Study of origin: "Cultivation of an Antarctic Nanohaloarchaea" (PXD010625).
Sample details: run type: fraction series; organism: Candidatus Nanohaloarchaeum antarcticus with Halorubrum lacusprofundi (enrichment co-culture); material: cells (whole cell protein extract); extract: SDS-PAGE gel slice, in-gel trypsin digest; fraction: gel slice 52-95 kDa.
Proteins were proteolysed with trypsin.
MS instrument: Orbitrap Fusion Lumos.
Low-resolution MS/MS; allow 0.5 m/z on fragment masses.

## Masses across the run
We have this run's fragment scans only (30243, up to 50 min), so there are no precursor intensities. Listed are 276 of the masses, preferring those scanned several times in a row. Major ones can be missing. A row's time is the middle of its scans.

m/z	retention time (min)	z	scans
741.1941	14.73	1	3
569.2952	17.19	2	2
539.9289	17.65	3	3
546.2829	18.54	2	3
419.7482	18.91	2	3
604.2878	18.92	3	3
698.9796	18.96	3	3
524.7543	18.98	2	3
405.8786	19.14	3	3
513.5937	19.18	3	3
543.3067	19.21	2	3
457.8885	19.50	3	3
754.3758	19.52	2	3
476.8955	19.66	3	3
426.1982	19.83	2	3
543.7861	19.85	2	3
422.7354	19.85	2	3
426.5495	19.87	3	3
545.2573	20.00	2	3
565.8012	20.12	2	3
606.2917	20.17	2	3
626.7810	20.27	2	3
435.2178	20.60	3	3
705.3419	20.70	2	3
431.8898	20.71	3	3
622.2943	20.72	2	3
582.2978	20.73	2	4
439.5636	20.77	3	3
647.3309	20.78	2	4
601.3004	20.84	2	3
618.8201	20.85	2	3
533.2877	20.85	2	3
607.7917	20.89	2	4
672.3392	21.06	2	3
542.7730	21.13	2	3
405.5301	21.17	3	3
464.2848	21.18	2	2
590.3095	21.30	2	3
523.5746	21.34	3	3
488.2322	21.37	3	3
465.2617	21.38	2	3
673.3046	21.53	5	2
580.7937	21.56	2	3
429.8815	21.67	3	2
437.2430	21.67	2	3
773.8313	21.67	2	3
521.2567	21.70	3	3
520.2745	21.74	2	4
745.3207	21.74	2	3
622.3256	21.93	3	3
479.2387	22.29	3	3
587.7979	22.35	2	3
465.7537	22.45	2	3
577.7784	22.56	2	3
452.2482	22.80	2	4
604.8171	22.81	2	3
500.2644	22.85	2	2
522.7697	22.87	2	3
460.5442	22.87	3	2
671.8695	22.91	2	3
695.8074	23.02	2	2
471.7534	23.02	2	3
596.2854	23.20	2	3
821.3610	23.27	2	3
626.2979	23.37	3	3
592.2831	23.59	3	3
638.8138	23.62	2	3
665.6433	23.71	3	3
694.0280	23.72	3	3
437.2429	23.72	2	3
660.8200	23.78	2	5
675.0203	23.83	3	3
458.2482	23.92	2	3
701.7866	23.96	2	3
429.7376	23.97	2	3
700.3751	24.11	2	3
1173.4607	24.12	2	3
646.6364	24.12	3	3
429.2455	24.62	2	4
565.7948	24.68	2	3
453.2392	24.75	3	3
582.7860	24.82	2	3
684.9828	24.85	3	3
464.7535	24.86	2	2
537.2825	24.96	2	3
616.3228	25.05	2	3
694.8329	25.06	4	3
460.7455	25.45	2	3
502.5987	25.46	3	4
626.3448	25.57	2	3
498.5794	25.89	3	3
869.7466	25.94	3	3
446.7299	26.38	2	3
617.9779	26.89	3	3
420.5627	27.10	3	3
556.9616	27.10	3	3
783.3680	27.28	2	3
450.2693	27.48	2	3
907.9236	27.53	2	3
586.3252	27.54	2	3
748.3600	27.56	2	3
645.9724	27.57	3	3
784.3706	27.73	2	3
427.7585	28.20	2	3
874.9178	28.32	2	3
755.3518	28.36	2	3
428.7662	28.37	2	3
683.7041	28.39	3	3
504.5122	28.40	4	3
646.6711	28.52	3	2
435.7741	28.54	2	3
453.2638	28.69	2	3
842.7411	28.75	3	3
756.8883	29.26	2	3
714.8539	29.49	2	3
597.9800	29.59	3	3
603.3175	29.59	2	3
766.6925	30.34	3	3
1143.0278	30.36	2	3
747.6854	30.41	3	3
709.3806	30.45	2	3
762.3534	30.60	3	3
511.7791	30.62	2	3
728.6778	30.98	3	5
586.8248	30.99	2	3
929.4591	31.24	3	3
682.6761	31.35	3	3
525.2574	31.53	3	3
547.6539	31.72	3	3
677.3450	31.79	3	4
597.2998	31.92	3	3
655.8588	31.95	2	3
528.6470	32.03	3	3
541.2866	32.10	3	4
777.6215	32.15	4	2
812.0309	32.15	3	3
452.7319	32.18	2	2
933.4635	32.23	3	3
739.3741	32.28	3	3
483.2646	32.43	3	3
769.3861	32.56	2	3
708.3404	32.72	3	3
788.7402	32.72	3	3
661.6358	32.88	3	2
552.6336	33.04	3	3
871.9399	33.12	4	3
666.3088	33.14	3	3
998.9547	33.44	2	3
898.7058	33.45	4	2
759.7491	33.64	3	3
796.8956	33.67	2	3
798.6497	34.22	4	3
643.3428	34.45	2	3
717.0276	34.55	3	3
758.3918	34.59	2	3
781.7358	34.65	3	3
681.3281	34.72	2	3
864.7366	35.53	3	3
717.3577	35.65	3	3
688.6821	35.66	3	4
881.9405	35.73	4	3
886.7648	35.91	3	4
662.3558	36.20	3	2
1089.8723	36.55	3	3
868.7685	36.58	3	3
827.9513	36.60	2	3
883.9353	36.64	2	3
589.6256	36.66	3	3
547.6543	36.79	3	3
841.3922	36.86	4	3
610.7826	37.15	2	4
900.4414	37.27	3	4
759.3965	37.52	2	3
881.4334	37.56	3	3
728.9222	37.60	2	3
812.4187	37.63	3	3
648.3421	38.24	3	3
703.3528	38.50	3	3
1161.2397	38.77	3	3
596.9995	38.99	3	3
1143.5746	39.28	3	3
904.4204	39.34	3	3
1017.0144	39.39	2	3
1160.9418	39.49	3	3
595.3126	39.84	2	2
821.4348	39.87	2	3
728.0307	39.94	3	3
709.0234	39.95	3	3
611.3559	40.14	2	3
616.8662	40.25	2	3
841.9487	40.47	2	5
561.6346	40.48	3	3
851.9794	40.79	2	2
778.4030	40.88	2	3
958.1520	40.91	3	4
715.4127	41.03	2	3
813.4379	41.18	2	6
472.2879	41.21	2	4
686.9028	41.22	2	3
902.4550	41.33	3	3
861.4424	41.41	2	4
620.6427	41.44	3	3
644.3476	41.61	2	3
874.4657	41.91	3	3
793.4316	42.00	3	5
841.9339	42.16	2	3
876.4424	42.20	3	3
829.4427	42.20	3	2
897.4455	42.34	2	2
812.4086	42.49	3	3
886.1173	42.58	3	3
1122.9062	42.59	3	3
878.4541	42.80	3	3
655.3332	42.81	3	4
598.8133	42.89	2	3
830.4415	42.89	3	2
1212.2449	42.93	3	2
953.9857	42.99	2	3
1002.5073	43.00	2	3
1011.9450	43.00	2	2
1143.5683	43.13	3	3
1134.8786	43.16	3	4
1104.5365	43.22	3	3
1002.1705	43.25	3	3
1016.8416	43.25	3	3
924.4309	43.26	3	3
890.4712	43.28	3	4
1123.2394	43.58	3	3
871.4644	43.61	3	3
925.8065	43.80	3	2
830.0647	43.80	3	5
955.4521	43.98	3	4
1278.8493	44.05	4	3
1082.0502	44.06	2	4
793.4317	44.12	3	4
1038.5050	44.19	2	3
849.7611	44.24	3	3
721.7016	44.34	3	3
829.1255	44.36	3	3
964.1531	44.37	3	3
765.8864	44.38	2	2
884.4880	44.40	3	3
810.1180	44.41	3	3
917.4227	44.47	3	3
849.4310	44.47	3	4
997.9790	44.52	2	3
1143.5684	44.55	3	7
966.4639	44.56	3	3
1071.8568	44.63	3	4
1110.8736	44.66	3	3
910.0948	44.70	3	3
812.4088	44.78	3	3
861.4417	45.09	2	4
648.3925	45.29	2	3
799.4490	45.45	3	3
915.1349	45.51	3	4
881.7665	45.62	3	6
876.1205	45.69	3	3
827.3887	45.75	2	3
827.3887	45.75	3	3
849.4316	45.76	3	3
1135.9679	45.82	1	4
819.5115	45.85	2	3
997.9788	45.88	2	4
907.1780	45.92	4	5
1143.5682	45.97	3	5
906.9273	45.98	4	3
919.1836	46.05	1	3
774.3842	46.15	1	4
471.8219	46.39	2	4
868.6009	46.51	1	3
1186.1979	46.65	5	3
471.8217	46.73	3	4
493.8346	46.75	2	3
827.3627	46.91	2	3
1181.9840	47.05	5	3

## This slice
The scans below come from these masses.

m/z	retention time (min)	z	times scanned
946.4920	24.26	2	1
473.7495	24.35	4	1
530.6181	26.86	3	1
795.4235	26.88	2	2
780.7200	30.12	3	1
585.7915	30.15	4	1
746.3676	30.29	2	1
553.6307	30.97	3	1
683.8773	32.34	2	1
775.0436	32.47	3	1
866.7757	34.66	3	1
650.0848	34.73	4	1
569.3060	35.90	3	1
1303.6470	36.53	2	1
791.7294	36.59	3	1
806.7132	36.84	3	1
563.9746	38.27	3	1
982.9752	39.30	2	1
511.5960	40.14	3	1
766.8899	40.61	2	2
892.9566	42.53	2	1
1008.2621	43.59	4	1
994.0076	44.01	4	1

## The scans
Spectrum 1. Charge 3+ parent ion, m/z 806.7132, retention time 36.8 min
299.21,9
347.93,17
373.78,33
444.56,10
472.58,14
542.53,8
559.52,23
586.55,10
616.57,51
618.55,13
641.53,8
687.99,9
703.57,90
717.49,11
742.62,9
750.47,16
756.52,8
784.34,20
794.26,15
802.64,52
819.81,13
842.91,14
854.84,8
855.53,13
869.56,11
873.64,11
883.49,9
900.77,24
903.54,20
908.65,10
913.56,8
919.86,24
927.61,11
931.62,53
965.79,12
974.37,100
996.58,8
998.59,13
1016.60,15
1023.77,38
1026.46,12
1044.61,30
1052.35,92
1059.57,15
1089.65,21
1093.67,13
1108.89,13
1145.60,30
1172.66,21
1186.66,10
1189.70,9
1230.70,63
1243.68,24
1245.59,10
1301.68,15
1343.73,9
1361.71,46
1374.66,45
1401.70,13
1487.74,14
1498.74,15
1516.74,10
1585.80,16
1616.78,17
Top candidate: DSLGVFDVSHMGEIEVSGPDATR
Confidence in the match: very high
Peak labels: 974.37 y18^2+, 1052.35 y20^2+, 703.57 y7, 1230.70 y12, 931.62 y9, 802.64 y8, 1361.71 y13, 1374.66 b13, 1023.77 y19^2+, 1044.61 y10, 900.77 y17^2+, 559.52 y5, 1616.78 b15, 1585.80 y15, 1498.74 y14, 842.91 y16^2+, 1487.74 b14, 1108.89 y21^2+, 1245.59 b12, 687.99 b13^2+, 1343.73 y13-H2O, 913.56 y9-H2O, 542.53 y5-NH3

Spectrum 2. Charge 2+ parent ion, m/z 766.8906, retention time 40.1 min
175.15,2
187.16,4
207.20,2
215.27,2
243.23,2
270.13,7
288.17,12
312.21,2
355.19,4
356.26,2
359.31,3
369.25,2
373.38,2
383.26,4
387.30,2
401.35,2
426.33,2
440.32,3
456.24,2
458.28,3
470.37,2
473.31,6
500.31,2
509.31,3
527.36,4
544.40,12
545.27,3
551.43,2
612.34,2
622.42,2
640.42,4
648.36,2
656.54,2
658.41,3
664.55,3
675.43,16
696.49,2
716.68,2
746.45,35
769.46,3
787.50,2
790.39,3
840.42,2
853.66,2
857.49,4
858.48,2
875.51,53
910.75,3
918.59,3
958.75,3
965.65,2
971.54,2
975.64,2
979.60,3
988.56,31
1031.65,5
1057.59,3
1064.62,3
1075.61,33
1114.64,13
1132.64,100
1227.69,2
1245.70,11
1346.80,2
Top candidate: ADTLGSLEAMANALR
Confidence in the match: very high
Peak labels: 1132.64 y11, 875.51 y8, 746.45 y7, 1075.61 y10, 988.56 y9, 675.43 y6, 1114.64 y11-H2O, 544.40 y5, 288.17 b3 or y2, 1245.70 y12, 270.13 b3-H2O, 473.31 y4, 640.42 b7-H2O, 187.16 b2, 383.26 b4-H2O, 857.49 y8-H2O, 458.28 b5, 1057.59 y10-H2O, 769.46 b8-H2O, 359.31 y3, 440.32 b5-H2O, 545.27 b6, 175.15 y1, 1346.80 y13, 373.38 a4, 401.35 b4, 787.50 b8, 840.42 b9-H2O

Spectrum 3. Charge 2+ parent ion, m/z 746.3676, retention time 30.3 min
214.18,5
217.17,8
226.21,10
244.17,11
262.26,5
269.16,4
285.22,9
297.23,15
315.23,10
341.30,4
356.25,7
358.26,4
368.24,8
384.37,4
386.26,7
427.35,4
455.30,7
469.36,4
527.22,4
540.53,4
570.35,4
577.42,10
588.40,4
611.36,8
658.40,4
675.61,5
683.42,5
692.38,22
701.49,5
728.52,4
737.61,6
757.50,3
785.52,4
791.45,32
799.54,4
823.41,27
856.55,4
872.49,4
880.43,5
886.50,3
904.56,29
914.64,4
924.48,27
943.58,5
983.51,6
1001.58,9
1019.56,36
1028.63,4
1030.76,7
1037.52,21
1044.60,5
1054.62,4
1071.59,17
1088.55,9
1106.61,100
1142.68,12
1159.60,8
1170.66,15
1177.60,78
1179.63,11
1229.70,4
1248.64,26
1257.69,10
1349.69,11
Top candidate: AATAASDLVDRVSES
Confidence in the match: very high
Peak labels: 1106.61 y10, 1177.60 y11, 1019.56 y9, 791.45 y7, 904.56 y8, 1248.64 y12, 692.38 y6, 1071.59 b11, 1170.66 b12, 297.23 b4-H2O, 1142.68 a12, 244.17 b3, 1349.69 y13, 1257.69 b13, 577.42 y5, 226.21 b3-H2O, 315.23 b4, 1001.58 y9-H2O, 1088.55 y10-H2O, 1159.60 y11-H2O, 368.24 b5-H2O, 217.17 y2-H2O, 455.30 b6-H2O, 386.26 b5, 737.61 p-H2O^2+, 683.42 b8-H2O, 701.49 b8, 675.61 y13^2+, 570.35 b7-H2O, 1229.70 a13, 588.40 b7, 1054.62 b11-NH3, 358.26 a5, 886.50 y8-H2O

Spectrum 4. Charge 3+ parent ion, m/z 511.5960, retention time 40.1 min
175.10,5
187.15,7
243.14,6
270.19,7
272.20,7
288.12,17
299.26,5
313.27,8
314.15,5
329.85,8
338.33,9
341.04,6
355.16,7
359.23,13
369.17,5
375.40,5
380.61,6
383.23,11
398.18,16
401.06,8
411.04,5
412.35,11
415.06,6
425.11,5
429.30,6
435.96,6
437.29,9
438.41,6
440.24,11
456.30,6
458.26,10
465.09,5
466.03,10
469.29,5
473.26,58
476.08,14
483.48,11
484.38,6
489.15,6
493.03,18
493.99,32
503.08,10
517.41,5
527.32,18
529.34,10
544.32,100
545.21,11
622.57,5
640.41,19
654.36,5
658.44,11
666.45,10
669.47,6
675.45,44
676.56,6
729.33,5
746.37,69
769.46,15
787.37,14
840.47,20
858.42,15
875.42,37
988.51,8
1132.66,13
Same neutral mass as scan 2, in a different charge state and at about the same time. Recurring here: scan 2's y3, y4, y5, y6, y7, y8, y9 and y11.
Top candidate: ADTLGSLEAMANALR
Confidence in the match: very high
Peak labels: 544.32 y5, 746.37 y7, 473.26 y4, 675.45 y6, 875.42 y8, 527.32 y5-NH3 or b6-H2O, 288.12 b3 or y2, 858.42 b9, 787.37 b8, 1132.66 y11, 359.23 y3, 440.24 b5-H2O, 383.23 b4-H2O, 458.26 b5, 529.34 y10-H2O^2+, 338.33 y6^2+, 988.51 y9, 329.85 b7^2+, 401.06 b4, 187.15 b2, 456.30 y4-NH3, 676.56 y6 M+1, 175.10 y1, 729.33 y7-NH3

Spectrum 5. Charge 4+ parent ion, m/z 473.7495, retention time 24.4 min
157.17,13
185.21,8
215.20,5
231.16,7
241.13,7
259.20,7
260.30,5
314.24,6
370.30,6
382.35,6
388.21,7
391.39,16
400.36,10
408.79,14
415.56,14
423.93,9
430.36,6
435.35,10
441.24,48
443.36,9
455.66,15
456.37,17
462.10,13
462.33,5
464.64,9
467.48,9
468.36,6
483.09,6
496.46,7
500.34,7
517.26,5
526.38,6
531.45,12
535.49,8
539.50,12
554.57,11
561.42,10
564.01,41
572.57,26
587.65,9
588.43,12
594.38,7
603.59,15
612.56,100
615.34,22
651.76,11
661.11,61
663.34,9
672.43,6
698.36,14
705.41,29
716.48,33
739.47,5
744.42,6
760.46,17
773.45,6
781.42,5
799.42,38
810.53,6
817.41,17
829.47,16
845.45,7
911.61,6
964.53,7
Top candidate: ALEEEPPGGTTAKDHVLK
Confidence in the match: very high
Peak labels: 612.56 y12^2+, 661.11 y13^2+, 564.01 y11^2+, 716.48 y14-H2O^2+, 456.37 y8^2+, 408.79 y12^3+, 157.17 a2, 443.36 b4, 535.49 y10^2+, 185.21 b2, 496.46 y4, 594.38 y5-NH3, 810.53 y7, 911.61 y8, 314.24 b3, 739.47 y6

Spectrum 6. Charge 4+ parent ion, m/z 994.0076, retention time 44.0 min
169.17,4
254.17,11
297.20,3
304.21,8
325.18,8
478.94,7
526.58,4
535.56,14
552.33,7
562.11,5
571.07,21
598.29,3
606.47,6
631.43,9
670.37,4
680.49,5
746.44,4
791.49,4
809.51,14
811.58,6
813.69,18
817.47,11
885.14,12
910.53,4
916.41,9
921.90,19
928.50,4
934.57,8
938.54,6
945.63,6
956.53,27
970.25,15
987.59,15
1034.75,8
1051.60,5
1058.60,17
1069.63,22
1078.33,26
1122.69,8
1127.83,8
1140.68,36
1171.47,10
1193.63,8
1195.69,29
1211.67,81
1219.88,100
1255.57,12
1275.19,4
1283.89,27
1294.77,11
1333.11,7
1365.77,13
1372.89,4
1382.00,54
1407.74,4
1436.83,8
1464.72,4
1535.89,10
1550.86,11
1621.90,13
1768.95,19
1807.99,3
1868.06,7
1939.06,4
Top candidate: EATHIQEFLAAPVGAPSVSEAVFANAAVHAAVADVLDER
Confidence in the match: very high
Peak labels: 1219.88 y24^2+, 1211.67 b11, 1382.00 y28^2+, 1140.68 b10, 1195.69 y11, 956.53 b8, 1283.89 y26^2+, 1078.33 y21^2+, 1069.63 b9, 571.07 b10^2+, 1768.95 y17, 921.90 y28^3+, 813.69 y24^3+, 1058.60 y10, 970.25 y19^2+, 987.59 y9, 809.51 b7, 535.56 b9^2+, 1621.90 y16, 1365.77 y13, 885.14 y17^2+, 1255.57 y25^2+, 1294.77 y12, 1550.86 y15, 817.47 y7, 1171.47 y23^2+, 1535.89 b15, 916.41 y8, 631.43 y5, 1436.83 y14, 1034.75 y20^2+, 1127.83 y22^2+, 304.21 y2, 934.57 y18^2+, 1193.63 b11-H2O, 1122.69 b10-H2O, 1333.11 y27^2+, 478.94 b8^2+, 1868.06 y18, 552.33 b5, 938.54 b8-H2O, 811.58 y16^2+, 606.47 b11^2+, 1051.60 b9-H2O, 680.49 b6, 1407.74 b13, 791.49 b7-H2O, 1372.89 y28-H2O^2+, 746.44 y6, 928.50 a8, 1939.06 y19, 1464.72 b14, 598.29 y11^2+

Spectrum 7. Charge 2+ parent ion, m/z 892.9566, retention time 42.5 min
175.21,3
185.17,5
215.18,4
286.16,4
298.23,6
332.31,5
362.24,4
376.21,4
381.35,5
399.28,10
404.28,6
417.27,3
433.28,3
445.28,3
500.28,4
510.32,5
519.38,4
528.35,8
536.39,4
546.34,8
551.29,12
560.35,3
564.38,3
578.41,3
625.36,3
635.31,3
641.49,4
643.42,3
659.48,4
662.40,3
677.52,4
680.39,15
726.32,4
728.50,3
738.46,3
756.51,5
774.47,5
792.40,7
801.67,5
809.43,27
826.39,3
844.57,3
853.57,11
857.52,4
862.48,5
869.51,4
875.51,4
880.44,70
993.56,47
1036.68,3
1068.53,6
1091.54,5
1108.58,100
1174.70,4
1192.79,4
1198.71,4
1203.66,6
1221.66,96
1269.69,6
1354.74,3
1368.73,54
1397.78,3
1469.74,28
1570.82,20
Top candidate: LTTTFLDIAEEFGATR
Confidence in the match: very high
Peak labels: 1108.58 y10, 1221.66 y11, 880.44 y8, 1368.73 y12, 993.56 y9, 1469.74 y13, 809.43 y7, 1570.82 y14, 680.39 y6, 551.29 y5, 399.28 b4-H2O, 546.34 b5-H2O, 298.23 b3-H2O, 1203.66 y11-H2O, 404.28 y4, 1091.54 y10-NH3, 862.48 y8-H2O, 774.47 b7-H2O, 536.39 a5, 215.18 b2, 659.48 b6-H2O, 677.52 b6, 564.38 b5, 662.40 y6-H2O, 417.27 b4, 175.21 y1

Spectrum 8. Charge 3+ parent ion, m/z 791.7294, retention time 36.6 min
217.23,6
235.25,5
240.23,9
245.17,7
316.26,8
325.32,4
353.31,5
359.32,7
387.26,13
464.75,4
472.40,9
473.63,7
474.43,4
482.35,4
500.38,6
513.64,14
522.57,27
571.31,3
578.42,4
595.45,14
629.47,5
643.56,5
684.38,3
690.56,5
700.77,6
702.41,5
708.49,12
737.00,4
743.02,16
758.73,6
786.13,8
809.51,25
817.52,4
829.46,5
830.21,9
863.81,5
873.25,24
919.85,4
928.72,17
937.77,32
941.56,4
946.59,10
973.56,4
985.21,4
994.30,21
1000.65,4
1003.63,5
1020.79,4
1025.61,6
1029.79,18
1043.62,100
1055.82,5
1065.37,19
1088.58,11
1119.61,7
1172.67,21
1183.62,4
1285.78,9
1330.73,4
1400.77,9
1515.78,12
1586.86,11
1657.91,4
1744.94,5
Top candidate: FPAAIESAADDLEPHTIATFTR
Confidence in the match: very high
Peak labels: 1043.62 y9, 937.77 y17^2+, 522.57 y9^2+, 809.51 y7, 873.25 y16^2+, 1172.67 y10, 994.30 y18^2+, 1065.37 y20^2+, 1029.79 y19^2+, 928.72 y17-H2O^2+, 743.02 y21^3+, 595.45 y5, 387.26 b4, 708.49 y6, 1515.78 y13, 1088.58 b11, 1586.86 y14, 946.59 y8, 1285.78 y11, 472.40 a5, 1400.77 y12, 786.13 p-H2O^3+, 316.26 b3, 359.32 a4, 245.17 b2, 758.73 y13^2+, 500.38 b5, 1025.61 y9-H2O, 217.23 a2, 643.56 y11^2+, 629.47 b6, 829.46 y15^2+, 1744.94 y16, 482.35 b5-H2O, 1657.91 y15, 973.56 b10, 1330.73 b13, 1183.62 b12-H2O, 985.21 y18-H2O^2+

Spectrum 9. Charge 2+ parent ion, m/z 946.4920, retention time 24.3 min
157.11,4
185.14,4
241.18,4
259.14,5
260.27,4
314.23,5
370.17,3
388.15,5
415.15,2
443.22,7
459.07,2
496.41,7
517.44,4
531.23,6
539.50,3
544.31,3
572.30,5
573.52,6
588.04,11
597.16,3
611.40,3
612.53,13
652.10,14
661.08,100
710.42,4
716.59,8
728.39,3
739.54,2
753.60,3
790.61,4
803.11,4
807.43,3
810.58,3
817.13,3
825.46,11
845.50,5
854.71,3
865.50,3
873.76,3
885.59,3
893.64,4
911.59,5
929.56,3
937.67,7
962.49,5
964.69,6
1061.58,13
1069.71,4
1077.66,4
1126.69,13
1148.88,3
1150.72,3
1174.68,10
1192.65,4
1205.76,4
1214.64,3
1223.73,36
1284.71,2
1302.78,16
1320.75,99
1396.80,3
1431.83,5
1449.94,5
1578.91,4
Same neutral mass as scan 5, at another charge and at about the same time. Shared peaks include scan 5's b3, b4, y4, y6, y7, y8, y12^2+ and y13^2+.
Top candidate: ALEEEPPGGTTAKDHVLK
Confidence in the match: very high
Peak labels: 661.08 y13^2+, 1320.75 y13, 1223.73 y12, 1302.78 y13-H2O, 652.10 y13-H2O^2+, 612.53 y12^2+, 1126.69 y11, 716.59 y14-H2O^2+, 443.22 b4, 496.41 y4, 937.67 p-H2O^2+, 314.23 b3, 1449.94 y14, 1431.83 y14-H2O, 572.30 b5, 911.59 y8, 1205.76 y12-H2O, 185.14 b2, 893.64 y8-H2O, 1069.71 y10, 157.11 a2, 1578.91 y15, 260.27 y2, 544.31 a5, 611.40 y5, 810.58 y7, 1396.80 b14, 739.54 y6

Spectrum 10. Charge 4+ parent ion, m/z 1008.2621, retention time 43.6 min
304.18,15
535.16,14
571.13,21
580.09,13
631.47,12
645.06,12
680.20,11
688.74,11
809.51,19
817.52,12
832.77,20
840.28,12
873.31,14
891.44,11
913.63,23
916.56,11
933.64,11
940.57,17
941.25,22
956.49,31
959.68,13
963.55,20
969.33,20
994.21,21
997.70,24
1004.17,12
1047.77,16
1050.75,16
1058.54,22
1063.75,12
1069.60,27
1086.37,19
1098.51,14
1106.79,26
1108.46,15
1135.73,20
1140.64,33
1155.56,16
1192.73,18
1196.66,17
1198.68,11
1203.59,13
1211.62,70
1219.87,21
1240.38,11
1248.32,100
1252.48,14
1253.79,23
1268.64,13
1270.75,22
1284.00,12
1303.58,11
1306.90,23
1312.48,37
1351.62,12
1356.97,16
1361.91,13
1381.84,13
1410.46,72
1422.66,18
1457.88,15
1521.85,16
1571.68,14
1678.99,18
Compared with scan 6, this peptide measures about 57.02 Da heavier. Recurring here: scan 6's b10, b10^2+, b11, y2, y5, y7, y8 and y10. Shifted by that mass, divided by the ion's charge: that scan's y12 to 1351.62, y13 to 1422.66, y16 to 1678.99, y16^2+ to 840.28, y17^2+ to 913.63.
Top candidate: EATHIQEFLAAPVGAPSVSEAVFANAAVH(cam)AAVADVLDER
Confidence in the match: moderate
Peak labels: 1248.32 y24^2+, 1410.46 y28^2+, 1211.62 b11, 1312.48 y26^2+, 1140.64 b10, 956.49 b8, 1069.60 b9, 1106.79 y21^2+, 913.63 y17^2+, 1058.54 y10, 571.13 b10^2+, 832.77 y24^3+, 809.51 b7, 1678.99 y16, 1422.66 y13, 940.57 y28^3+, 304.18 y2, 1361.91 y27^2+, 631.47 y5, 840.28 y16^2+, 1004.17 p-H2O^4+, 1351.62 y12, 1284.00 y25^2+, 817.52 y7, 916.56 y8

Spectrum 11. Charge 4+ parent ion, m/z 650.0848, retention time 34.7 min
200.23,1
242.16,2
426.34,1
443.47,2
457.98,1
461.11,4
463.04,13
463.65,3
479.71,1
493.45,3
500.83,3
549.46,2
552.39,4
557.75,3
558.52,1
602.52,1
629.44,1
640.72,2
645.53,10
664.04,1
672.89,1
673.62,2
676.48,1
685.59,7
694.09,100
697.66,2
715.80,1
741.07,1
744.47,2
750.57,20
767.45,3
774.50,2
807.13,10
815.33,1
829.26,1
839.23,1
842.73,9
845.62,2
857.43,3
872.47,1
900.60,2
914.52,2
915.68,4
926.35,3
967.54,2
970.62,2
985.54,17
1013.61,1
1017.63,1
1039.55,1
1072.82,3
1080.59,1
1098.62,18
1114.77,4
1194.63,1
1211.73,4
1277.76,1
Top candidate: LKPDPETFAVLPWQNREDGASAR
Confidence in the match: high
Peak labels: 694.09 y12^2+, 750.57 y13^2+, 1098.62 b10, 463.04 y12^3+, 645.53 y11^2+, 461.11 y5, 1211.73 b11, 552.39 y10^2+, 1072.82 y19^2+

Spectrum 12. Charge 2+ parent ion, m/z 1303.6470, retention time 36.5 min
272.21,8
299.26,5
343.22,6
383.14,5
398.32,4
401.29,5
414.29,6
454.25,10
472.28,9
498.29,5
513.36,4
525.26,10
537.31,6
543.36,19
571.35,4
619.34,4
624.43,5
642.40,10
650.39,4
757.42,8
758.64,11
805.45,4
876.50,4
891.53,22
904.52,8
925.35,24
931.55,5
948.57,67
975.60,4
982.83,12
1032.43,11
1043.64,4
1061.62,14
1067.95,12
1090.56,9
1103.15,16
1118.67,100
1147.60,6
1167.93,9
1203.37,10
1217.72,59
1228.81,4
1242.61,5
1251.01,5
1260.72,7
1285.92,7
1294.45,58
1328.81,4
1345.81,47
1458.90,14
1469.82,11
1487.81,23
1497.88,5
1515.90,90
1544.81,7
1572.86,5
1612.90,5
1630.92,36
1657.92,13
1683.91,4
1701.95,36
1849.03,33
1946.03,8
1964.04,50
Top candidate: no peptide assigned

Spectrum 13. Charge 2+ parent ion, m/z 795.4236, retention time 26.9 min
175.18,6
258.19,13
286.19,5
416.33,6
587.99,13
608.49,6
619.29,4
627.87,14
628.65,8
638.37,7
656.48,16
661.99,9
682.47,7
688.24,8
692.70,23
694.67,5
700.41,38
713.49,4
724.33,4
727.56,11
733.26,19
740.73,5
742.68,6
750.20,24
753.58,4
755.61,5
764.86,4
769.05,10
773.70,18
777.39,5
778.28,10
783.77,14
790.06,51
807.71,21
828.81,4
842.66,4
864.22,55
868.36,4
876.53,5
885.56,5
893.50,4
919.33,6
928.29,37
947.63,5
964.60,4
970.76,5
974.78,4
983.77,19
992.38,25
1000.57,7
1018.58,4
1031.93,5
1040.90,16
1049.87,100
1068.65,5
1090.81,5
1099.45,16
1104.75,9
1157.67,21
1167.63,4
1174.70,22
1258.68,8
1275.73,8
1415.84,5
Top candidate: NTVTPIAVGENRYR
Confidence in the match: high
Peak labels: 1174.70 y10, 1157.67 y10-NH3, 587.99 y10^2+, 778.28 b8-H2O, 688.24 y12^2+, 1258.68 y11-NH3, 1275.73 y11, 638.37 y11^2+, 175.18 y1, 416.33 b4, 876.53 y7-NH3, 1068.65 a11, 777.39 y6-NH3, 1415.84 b13, 893.50 y7

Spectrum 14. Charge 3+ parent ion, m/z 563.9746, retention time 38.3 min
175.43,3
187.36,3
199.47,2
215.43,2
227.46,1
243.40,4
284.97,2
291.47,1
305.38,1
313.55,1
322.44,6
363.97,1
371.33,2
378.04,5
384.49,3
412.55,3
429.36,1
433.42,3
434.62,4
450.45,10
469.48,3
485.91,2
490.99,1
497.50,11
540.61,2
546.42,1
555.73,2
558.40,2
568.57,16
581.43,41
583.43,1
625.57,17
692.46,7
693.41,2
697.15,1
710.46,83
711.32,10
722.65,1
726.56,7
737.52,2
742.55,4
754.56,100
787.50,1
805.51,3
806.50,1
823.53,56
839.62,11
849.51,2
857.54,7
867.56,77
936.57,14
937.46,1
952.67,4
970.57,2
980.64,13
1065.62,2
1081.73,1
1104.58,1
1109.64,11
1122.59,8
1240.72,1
Top candidate: RLNLAGELLEMQFR
Confidence in the match: very high
Peak labels: 754.56 b7, 710.46 y5, 867.56 b8, 823.53 y6, 581.43 y4, 625.57 b6, 568.57 b5, 936.57 y7, 980.64 b9, 839.62 a8, 1109.64 b10, 497.50 b4, 450.45 y3, 1122.59 y9, 692.46 y5-H2O, 322.44 y2, 378.04 b7^2+, 434.62 b8^2+, 412.55 y6^2+, 433.42 y3-NH3, 384.49 b3, 805.51 y6-H2O, 175.43 y1, 284.97 b5^2+, 1065.62 y8, 937.46 y7 M+1, 806.50 y6-H2O M+1

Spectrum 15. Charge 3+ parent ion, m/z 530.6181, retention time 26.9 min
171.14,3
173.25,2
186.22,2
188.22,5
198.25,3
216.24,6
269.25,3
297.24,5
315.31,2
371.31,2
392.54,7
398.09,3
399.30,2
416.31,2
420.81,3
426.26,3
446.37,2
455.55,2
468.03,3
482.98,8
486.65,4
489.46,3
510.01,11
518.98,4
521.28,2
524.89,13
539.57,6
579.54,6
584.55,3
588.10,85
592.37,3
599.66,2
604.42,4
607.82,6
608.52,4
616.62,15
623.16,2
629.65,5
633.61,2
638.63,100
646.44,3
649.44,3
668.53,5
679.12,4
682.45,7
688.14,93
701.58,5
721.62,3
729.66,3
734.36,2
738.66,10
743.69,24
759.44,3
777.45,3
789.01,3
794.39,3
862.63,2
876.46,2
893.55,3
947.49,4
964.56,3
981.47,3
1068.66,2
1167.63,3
The same neutral mass as scan 13, in a different charge state and at about the same time. Recurring here: scan 13's b4, y7, y10^2+, y11^2+ and y12^2+.
Top candidate: NTVTPIAVGENRYR
Confidence in the match: very high
Peak labels: 638.63 y11^2+, 688.14 y12^2+, 588.10 y10^2+, 524.89 p-H2O^3+, 738.66 y13^2+, 216.24 b2, 297.24 b3-H2O, 893.55 y7, 794.39 y6, 315.31 b3, 416.31 b4

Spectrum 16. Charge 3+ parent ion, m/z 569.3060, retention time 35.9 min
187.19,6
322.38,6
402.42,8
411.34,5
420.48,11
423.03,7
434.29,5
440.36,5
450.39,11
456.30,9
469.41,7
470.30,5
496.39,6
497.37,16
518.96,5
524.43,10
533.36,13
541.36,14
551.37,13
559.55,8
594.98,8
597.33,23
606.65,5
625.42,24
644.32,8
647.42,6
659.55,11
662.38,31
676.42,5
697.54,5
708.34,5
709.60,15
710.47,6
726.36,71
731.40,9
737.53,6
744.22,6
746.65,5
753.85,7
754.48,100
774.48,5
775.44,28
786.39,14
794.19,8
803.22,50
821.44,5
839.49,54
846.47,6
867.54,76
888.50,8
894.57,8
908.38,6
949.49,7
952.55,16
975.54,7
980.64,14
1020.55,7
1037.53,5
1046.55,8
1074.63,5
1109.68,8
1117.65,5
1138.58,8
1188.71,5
Compared with scan 14, the neutral mass is about 15.99 Da heavier. Recurring here: that scan's b6, b7, b8, b8^2+, b9, b10, y2 and y3. Moved by the same mass, divided by the ion's charge: scan 14's y4 to 597.33, y5 to 726.36, y6 to 839.49, y6^2+ to 420.48, y7 to 952.55.
Top candidate: RLNLAGELLEM(ox)QFR
Confidence in the match: very high
Peak labels: 754.48 b7, 867.54 b8, 726.36 y5, 839.49 y6, 775.44 y13^2+, 625.42 b6, 597.33 y4, 497.37 b4, 952.55 y7, 980.64 b9, 541.36 y8^2+, 551.37 b5-NH3, 420.48 y6^2+, 450.39 y3, 1109.68 b10, 1138.58 y9, 469.41 a4, 322.38 y2, 821.44 y6-H2O, 434.29 b8^2+, 708.34 y5-H2O

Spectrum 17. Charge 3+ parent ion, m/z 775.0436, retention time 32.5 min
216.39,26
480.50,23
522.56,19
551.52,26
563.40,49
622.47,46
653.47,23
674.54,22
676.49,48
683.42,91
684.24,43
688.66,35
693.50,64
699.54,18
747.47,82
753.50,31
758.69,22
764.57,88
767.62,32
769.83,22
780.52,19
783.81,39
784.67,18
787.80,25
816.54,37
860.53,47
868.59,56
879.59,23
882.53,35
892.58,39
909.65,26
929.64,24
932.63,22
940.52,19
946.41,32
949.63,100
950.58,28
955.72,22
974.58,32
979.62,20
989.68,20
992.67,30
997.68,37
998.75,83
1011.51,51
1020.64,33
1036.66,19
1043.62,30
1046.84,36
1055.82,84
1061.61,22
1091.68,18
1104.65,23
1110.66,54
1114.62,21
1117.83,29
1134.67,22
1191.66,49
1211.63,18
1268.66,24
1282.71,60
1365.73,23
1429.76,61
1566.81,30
Top candidate: (pyro)-QHGAADIALNSAGNAGQAAAAYAAR
Confidence in the match: very high
Peak labels: 949.63 y10, 764.57 y8, 747.47 b8, 693.50 y7, 563.40 b6, 1191.66 y13, 676.49 b7, 860.53 b9, 622.47 y6, 892.58 y9, 1020.64 y11, 974.58 b10, 1043.62 b11-H2O, 950.58 y10 M+1, 551.52 y5, 929.64 y20-H2O^2+, 480.50 y4, 932.63 y10-NH3, 1134.67 y12, 1061.61 b11, 1114.62 b12-H2O

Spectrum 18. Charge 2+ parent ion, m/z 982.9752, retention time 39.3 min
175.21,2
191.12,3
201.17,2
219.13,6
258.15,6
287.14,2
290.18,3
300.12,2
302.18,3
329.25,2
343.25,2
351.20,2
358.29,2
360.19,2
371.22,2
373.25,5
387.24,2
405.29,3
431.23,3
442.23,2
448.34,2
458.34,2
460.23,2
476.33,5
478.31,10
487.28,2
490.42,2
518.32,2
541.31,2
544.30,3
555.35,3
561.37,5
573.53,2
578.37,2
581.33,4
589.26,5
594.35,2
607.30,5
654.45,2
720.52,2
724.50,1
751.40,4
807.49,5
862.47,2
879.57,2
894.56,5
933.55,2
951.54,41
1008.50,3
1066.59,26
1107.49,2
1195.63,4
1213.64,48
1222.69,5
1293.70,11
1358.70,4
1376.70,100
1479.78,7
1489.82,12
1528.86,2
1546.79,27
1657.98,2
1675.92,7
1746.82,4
Top candidate: DADALSVADVEQGITEFGK
Confidence in the match: high
Peak labels: 1293.70 y12, 1479.78 y14, 373.25 b4, 1222.69 y11, 751.40 y7, 581.33 y5, 302.18 b3, 1008.50 y9, 555.35 b6-H2O, 1107.49 y10, 879.57 y8, 862.47 y8-NH3, 351.20 y3

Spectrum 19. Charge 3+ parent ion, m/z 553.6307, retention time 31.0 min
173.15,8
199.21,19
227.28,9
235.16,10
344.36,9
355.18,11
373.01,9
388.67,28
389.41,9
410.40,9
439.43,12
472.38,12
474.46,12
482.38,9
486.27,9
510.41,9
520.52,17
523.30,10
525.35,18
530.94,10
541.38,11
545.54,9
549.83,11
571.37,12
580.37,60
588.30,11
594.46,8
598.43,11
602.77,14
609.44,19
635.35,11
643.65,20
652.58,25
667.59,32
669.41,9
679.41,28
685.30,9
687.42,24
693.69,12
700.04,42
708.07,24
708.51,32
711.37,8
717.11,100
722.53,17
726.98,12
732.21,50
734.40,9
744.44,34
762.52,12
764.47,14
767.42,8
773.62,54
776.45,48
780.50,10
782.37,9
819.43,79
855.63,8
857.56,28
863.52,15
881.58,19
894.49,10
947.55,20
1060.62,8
Top candidate: LLEQDIKPSDIMTR
Confidence in the match: very high
Peak labels: 717.11 y12^2+, 819.43 y7, 773.62 y13^2+, 652.58 y11^2+, 947.55 y8, 199.21 a2, 520.52 y4, 722.53 y6, 474.46 y8^2+, 635.35 y5, 588.30 y10^2+, 530.94 y9^2+, 227.28 b2, 410.40 y7^2+, 1060.62 y9

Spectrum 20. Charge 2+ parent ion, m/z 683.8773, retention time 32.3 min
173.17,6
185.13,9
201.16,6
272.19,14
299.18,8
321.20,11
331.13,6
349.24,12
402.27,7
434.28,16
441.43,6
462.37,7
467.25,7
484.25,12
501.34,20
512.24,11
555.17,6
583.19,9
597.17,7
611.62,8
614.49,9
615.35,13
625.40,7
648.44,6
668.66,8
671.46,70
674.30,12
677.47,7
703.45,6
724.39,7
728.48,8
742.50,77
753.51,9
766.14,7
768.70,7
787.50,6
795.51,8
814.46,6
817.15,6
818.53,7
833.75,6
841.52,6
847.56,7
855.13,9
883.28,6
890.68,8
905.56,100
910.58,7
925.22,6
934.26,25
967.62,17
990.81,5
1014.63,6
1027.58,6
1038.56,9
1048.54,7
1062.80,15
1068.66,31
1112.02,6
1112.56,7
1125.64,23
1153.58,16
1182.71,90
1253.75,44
Top candidate: IAGGYYAGIVQVR
Confidence in the match: very high
Peak labels: 905.56 y8, 1182.71 y11, 742.50 y7, 671.46 y6, 1253.75 y12, 1068.66 y9, 1125.64 y10, 501.34 y4, 434.28 a5, 484.25 y4-NH3, 614.49 y5, 753.51 b8, 185.13 b2, 299.18 b4, 402.27 y3, 625.40 b6, 462.37 b5

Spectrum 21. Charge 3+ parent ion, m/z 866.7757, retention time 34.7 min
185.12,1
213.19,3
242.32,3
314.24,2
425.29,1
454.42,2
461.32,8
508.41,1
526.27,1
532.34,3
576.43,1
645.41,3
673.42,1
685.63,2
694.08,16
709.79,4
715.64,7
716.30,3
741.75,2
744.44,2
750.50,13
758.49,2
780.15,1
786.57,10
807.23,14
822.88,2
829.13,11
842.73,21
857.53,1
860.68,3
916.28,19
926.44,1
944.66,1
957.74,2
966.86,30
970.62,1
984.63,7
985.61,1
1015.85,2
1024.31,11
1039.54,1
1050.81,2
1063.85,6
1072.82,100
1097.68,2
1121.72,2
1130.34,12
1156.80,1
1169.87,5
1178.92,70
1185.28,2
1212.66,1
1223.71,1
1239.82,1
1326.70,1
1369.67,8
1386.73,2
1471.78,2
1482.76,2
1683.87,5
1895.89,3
Top candidate: LKPDPETFAVLPWQNREDGASAR selected as M+1
Confidence in the match: high
Peak labels: 1072.82 y19^2+, 1178.92 y21^2+, 694.08 y12^2+, 750.50 y13^2+, 1130.34 y20^2+, 829.13 y22^3+, 1024.31 y18^2+, 1369.67 y12-NH3, 461.32 y5, 715.64 y19^3+, 242.32 b2, 645.41 y11^2+, 1482.76 y13-NH3, 822.88 y22-H2O^3+, 1386.73 y12

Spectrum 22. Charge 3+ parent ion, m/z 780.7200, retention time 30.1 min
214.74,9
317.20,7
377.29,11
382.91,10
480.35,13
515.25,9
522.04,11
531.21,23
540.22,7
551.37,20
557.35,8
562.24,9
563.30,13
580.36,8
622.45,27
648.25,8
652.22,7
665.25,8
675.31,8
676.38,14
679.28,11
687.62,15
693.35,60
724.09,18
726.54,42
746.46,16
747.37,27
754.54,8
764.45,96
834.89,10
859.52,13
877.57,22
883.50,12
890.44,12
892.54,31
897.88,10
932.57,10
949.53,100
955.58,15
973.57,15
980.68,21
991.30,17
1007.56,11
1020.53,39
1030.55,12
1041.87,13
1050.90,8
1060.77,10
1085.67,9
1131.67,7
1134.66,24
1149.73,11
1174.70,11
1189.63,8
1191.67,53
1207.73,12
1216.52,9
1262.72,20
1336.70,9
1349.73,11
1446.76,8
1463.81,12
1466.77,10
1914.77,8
Compared with scan 17, this peptide measures about 17.03 Da heavier. Recurring here: scan 17's y4, y5, y6, y9, y10, y11, y12 and y13. Shifted by that mass: scan 17's b6 to 580.36, b9 to 877.57.
Top candidate: QHGAADIALNSAGNAGQAAAAYAAR
Confidence in the match: very high
Peak labels: 949.53 y10, 764.45 y8 or b8, 693.35 y7 or b7, 1191.67 y13, 1020.53 y11, 892.54 y9, 747.37 b8-NH3 or y8-NH3, 622.45 y6, 1134.66 y12, 877.57 b9, 551.37 y5, 1262.72 y14, 746.46 b8-H2O or y8-H2O, 973.57 b10-H2O, 687.62 b15-H2O^2+, 676.38 b7-NH3 or y7-NH3, 563.30 b6-NH3, 859.52 b9-H2O, 480.35 y4, 1463.81 y16, 1149.73 b12, 1349.73 y15, 377.29 b4-NH3, 932.57 y10-NH3, 382.91 b8^2+ or y8^2+, 562.24 b6-H2O, 1189.63 b13-NH3, 580.36 b6, 1446.76 y16-NH3, 540.22 b11^2+, 1131.67 b12-H2O, 317.20 y3

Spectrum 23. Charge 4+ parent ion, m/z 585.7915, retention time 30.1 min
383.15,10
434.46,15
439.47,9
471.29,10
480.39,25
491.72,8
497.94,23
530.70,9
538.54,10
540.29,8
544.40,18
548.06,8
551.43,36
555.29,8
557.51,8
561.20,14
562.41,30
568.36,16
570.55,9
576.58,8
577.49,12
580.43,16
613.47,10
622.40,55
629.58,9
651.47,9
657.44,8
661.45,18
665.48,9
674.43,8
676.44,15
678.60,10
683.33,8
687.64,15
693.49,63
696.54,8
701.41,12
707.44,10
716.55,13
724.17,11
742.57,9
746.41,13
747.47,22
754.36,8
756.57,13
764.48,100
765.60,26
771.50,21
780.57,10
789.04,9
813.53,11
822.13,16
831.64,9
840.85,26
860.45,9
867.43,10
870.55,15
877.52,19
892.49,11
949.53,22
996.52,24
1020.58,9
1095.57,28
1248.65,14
The same neutral mass as scan 22, in a different charge state and at about the same time. Recurring here: that scan's b6, b9, y4, y5, y6, y9, y10 and y11.
Top candidate: QHGAADIALNSAGNAGQAAAAYAAR
Confidence in the match: high
Peak labels: 764.48 y8 or b8, 693.49 y7, 622.40 y6, 551.43 y5, 480.39 y4, 747.47 b8-NH3 or y8-NH3, 949.53 y10, 877.52 b9, 580.43 b6, 676.44 b7-NH3 or y7-NH3, 687.64 b15-H2O^2+, 892.49 y9, 1020.58 y11, 439.47 b9^2+, 789.04 y17^2+ or b17^2+, 665.48 a7, 696.54 b15^2+

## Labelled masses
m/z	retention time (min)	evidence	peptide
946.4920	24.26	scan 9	ALEEEPPGGTTAKDHVLK
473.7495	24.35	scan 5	ALEEEPPGGTTAKDHVLK
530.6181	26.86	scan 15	NTVTPIAVGENRYR
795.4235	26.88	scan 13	NTVTPIAVGENRYR
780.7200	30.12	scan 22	QHGAADIALNSAGNAGQAAAAYAAR
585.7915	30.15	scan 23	QHGAADIALNSAGNAGQAAAAYAAR
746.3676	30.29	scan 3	AATAASDLVDRVSES
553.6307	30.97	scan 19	LLEQDIKPSDIMTR
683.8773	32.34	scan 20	IAGGYYAGIVQVR
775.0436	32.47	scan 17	(pyro)-QHGAADIALNSAGNAGQAAAAYAAR
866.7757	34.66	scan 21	LKPDPETFAVLPWQNREDGASAR selected as M+1
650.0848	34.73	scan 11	LKPDPETFAVLPWQNREDGASAR
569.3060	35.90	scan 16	RLNLAGELLEM(ox)QFR
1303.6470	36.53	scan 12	not assigned
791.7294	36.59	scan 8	FPAAIESAADDLEPHTIATFTR
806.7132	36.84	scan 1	DSLGVFDVSHMGEIEVSGPDATR
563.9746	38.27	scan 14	RLNLAGELLEMQFR
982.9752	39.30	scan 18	DADALSVADVEQGITEFGK
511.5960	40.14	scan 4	ADTLGSLEAMANALR
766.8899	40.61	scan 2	ADTLGSLEAMANALR
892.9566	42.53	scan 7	LTTTFLDIAEEFGATR
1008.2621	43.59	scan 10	EATHIQEFLAAPVGAPSVSEAVFANAAVH(cam)AAVADVLDER (uncertain)
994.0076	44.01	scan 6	EATHIQEFLAAPVGAPSVSEAVFANAAVHAAVADVLDER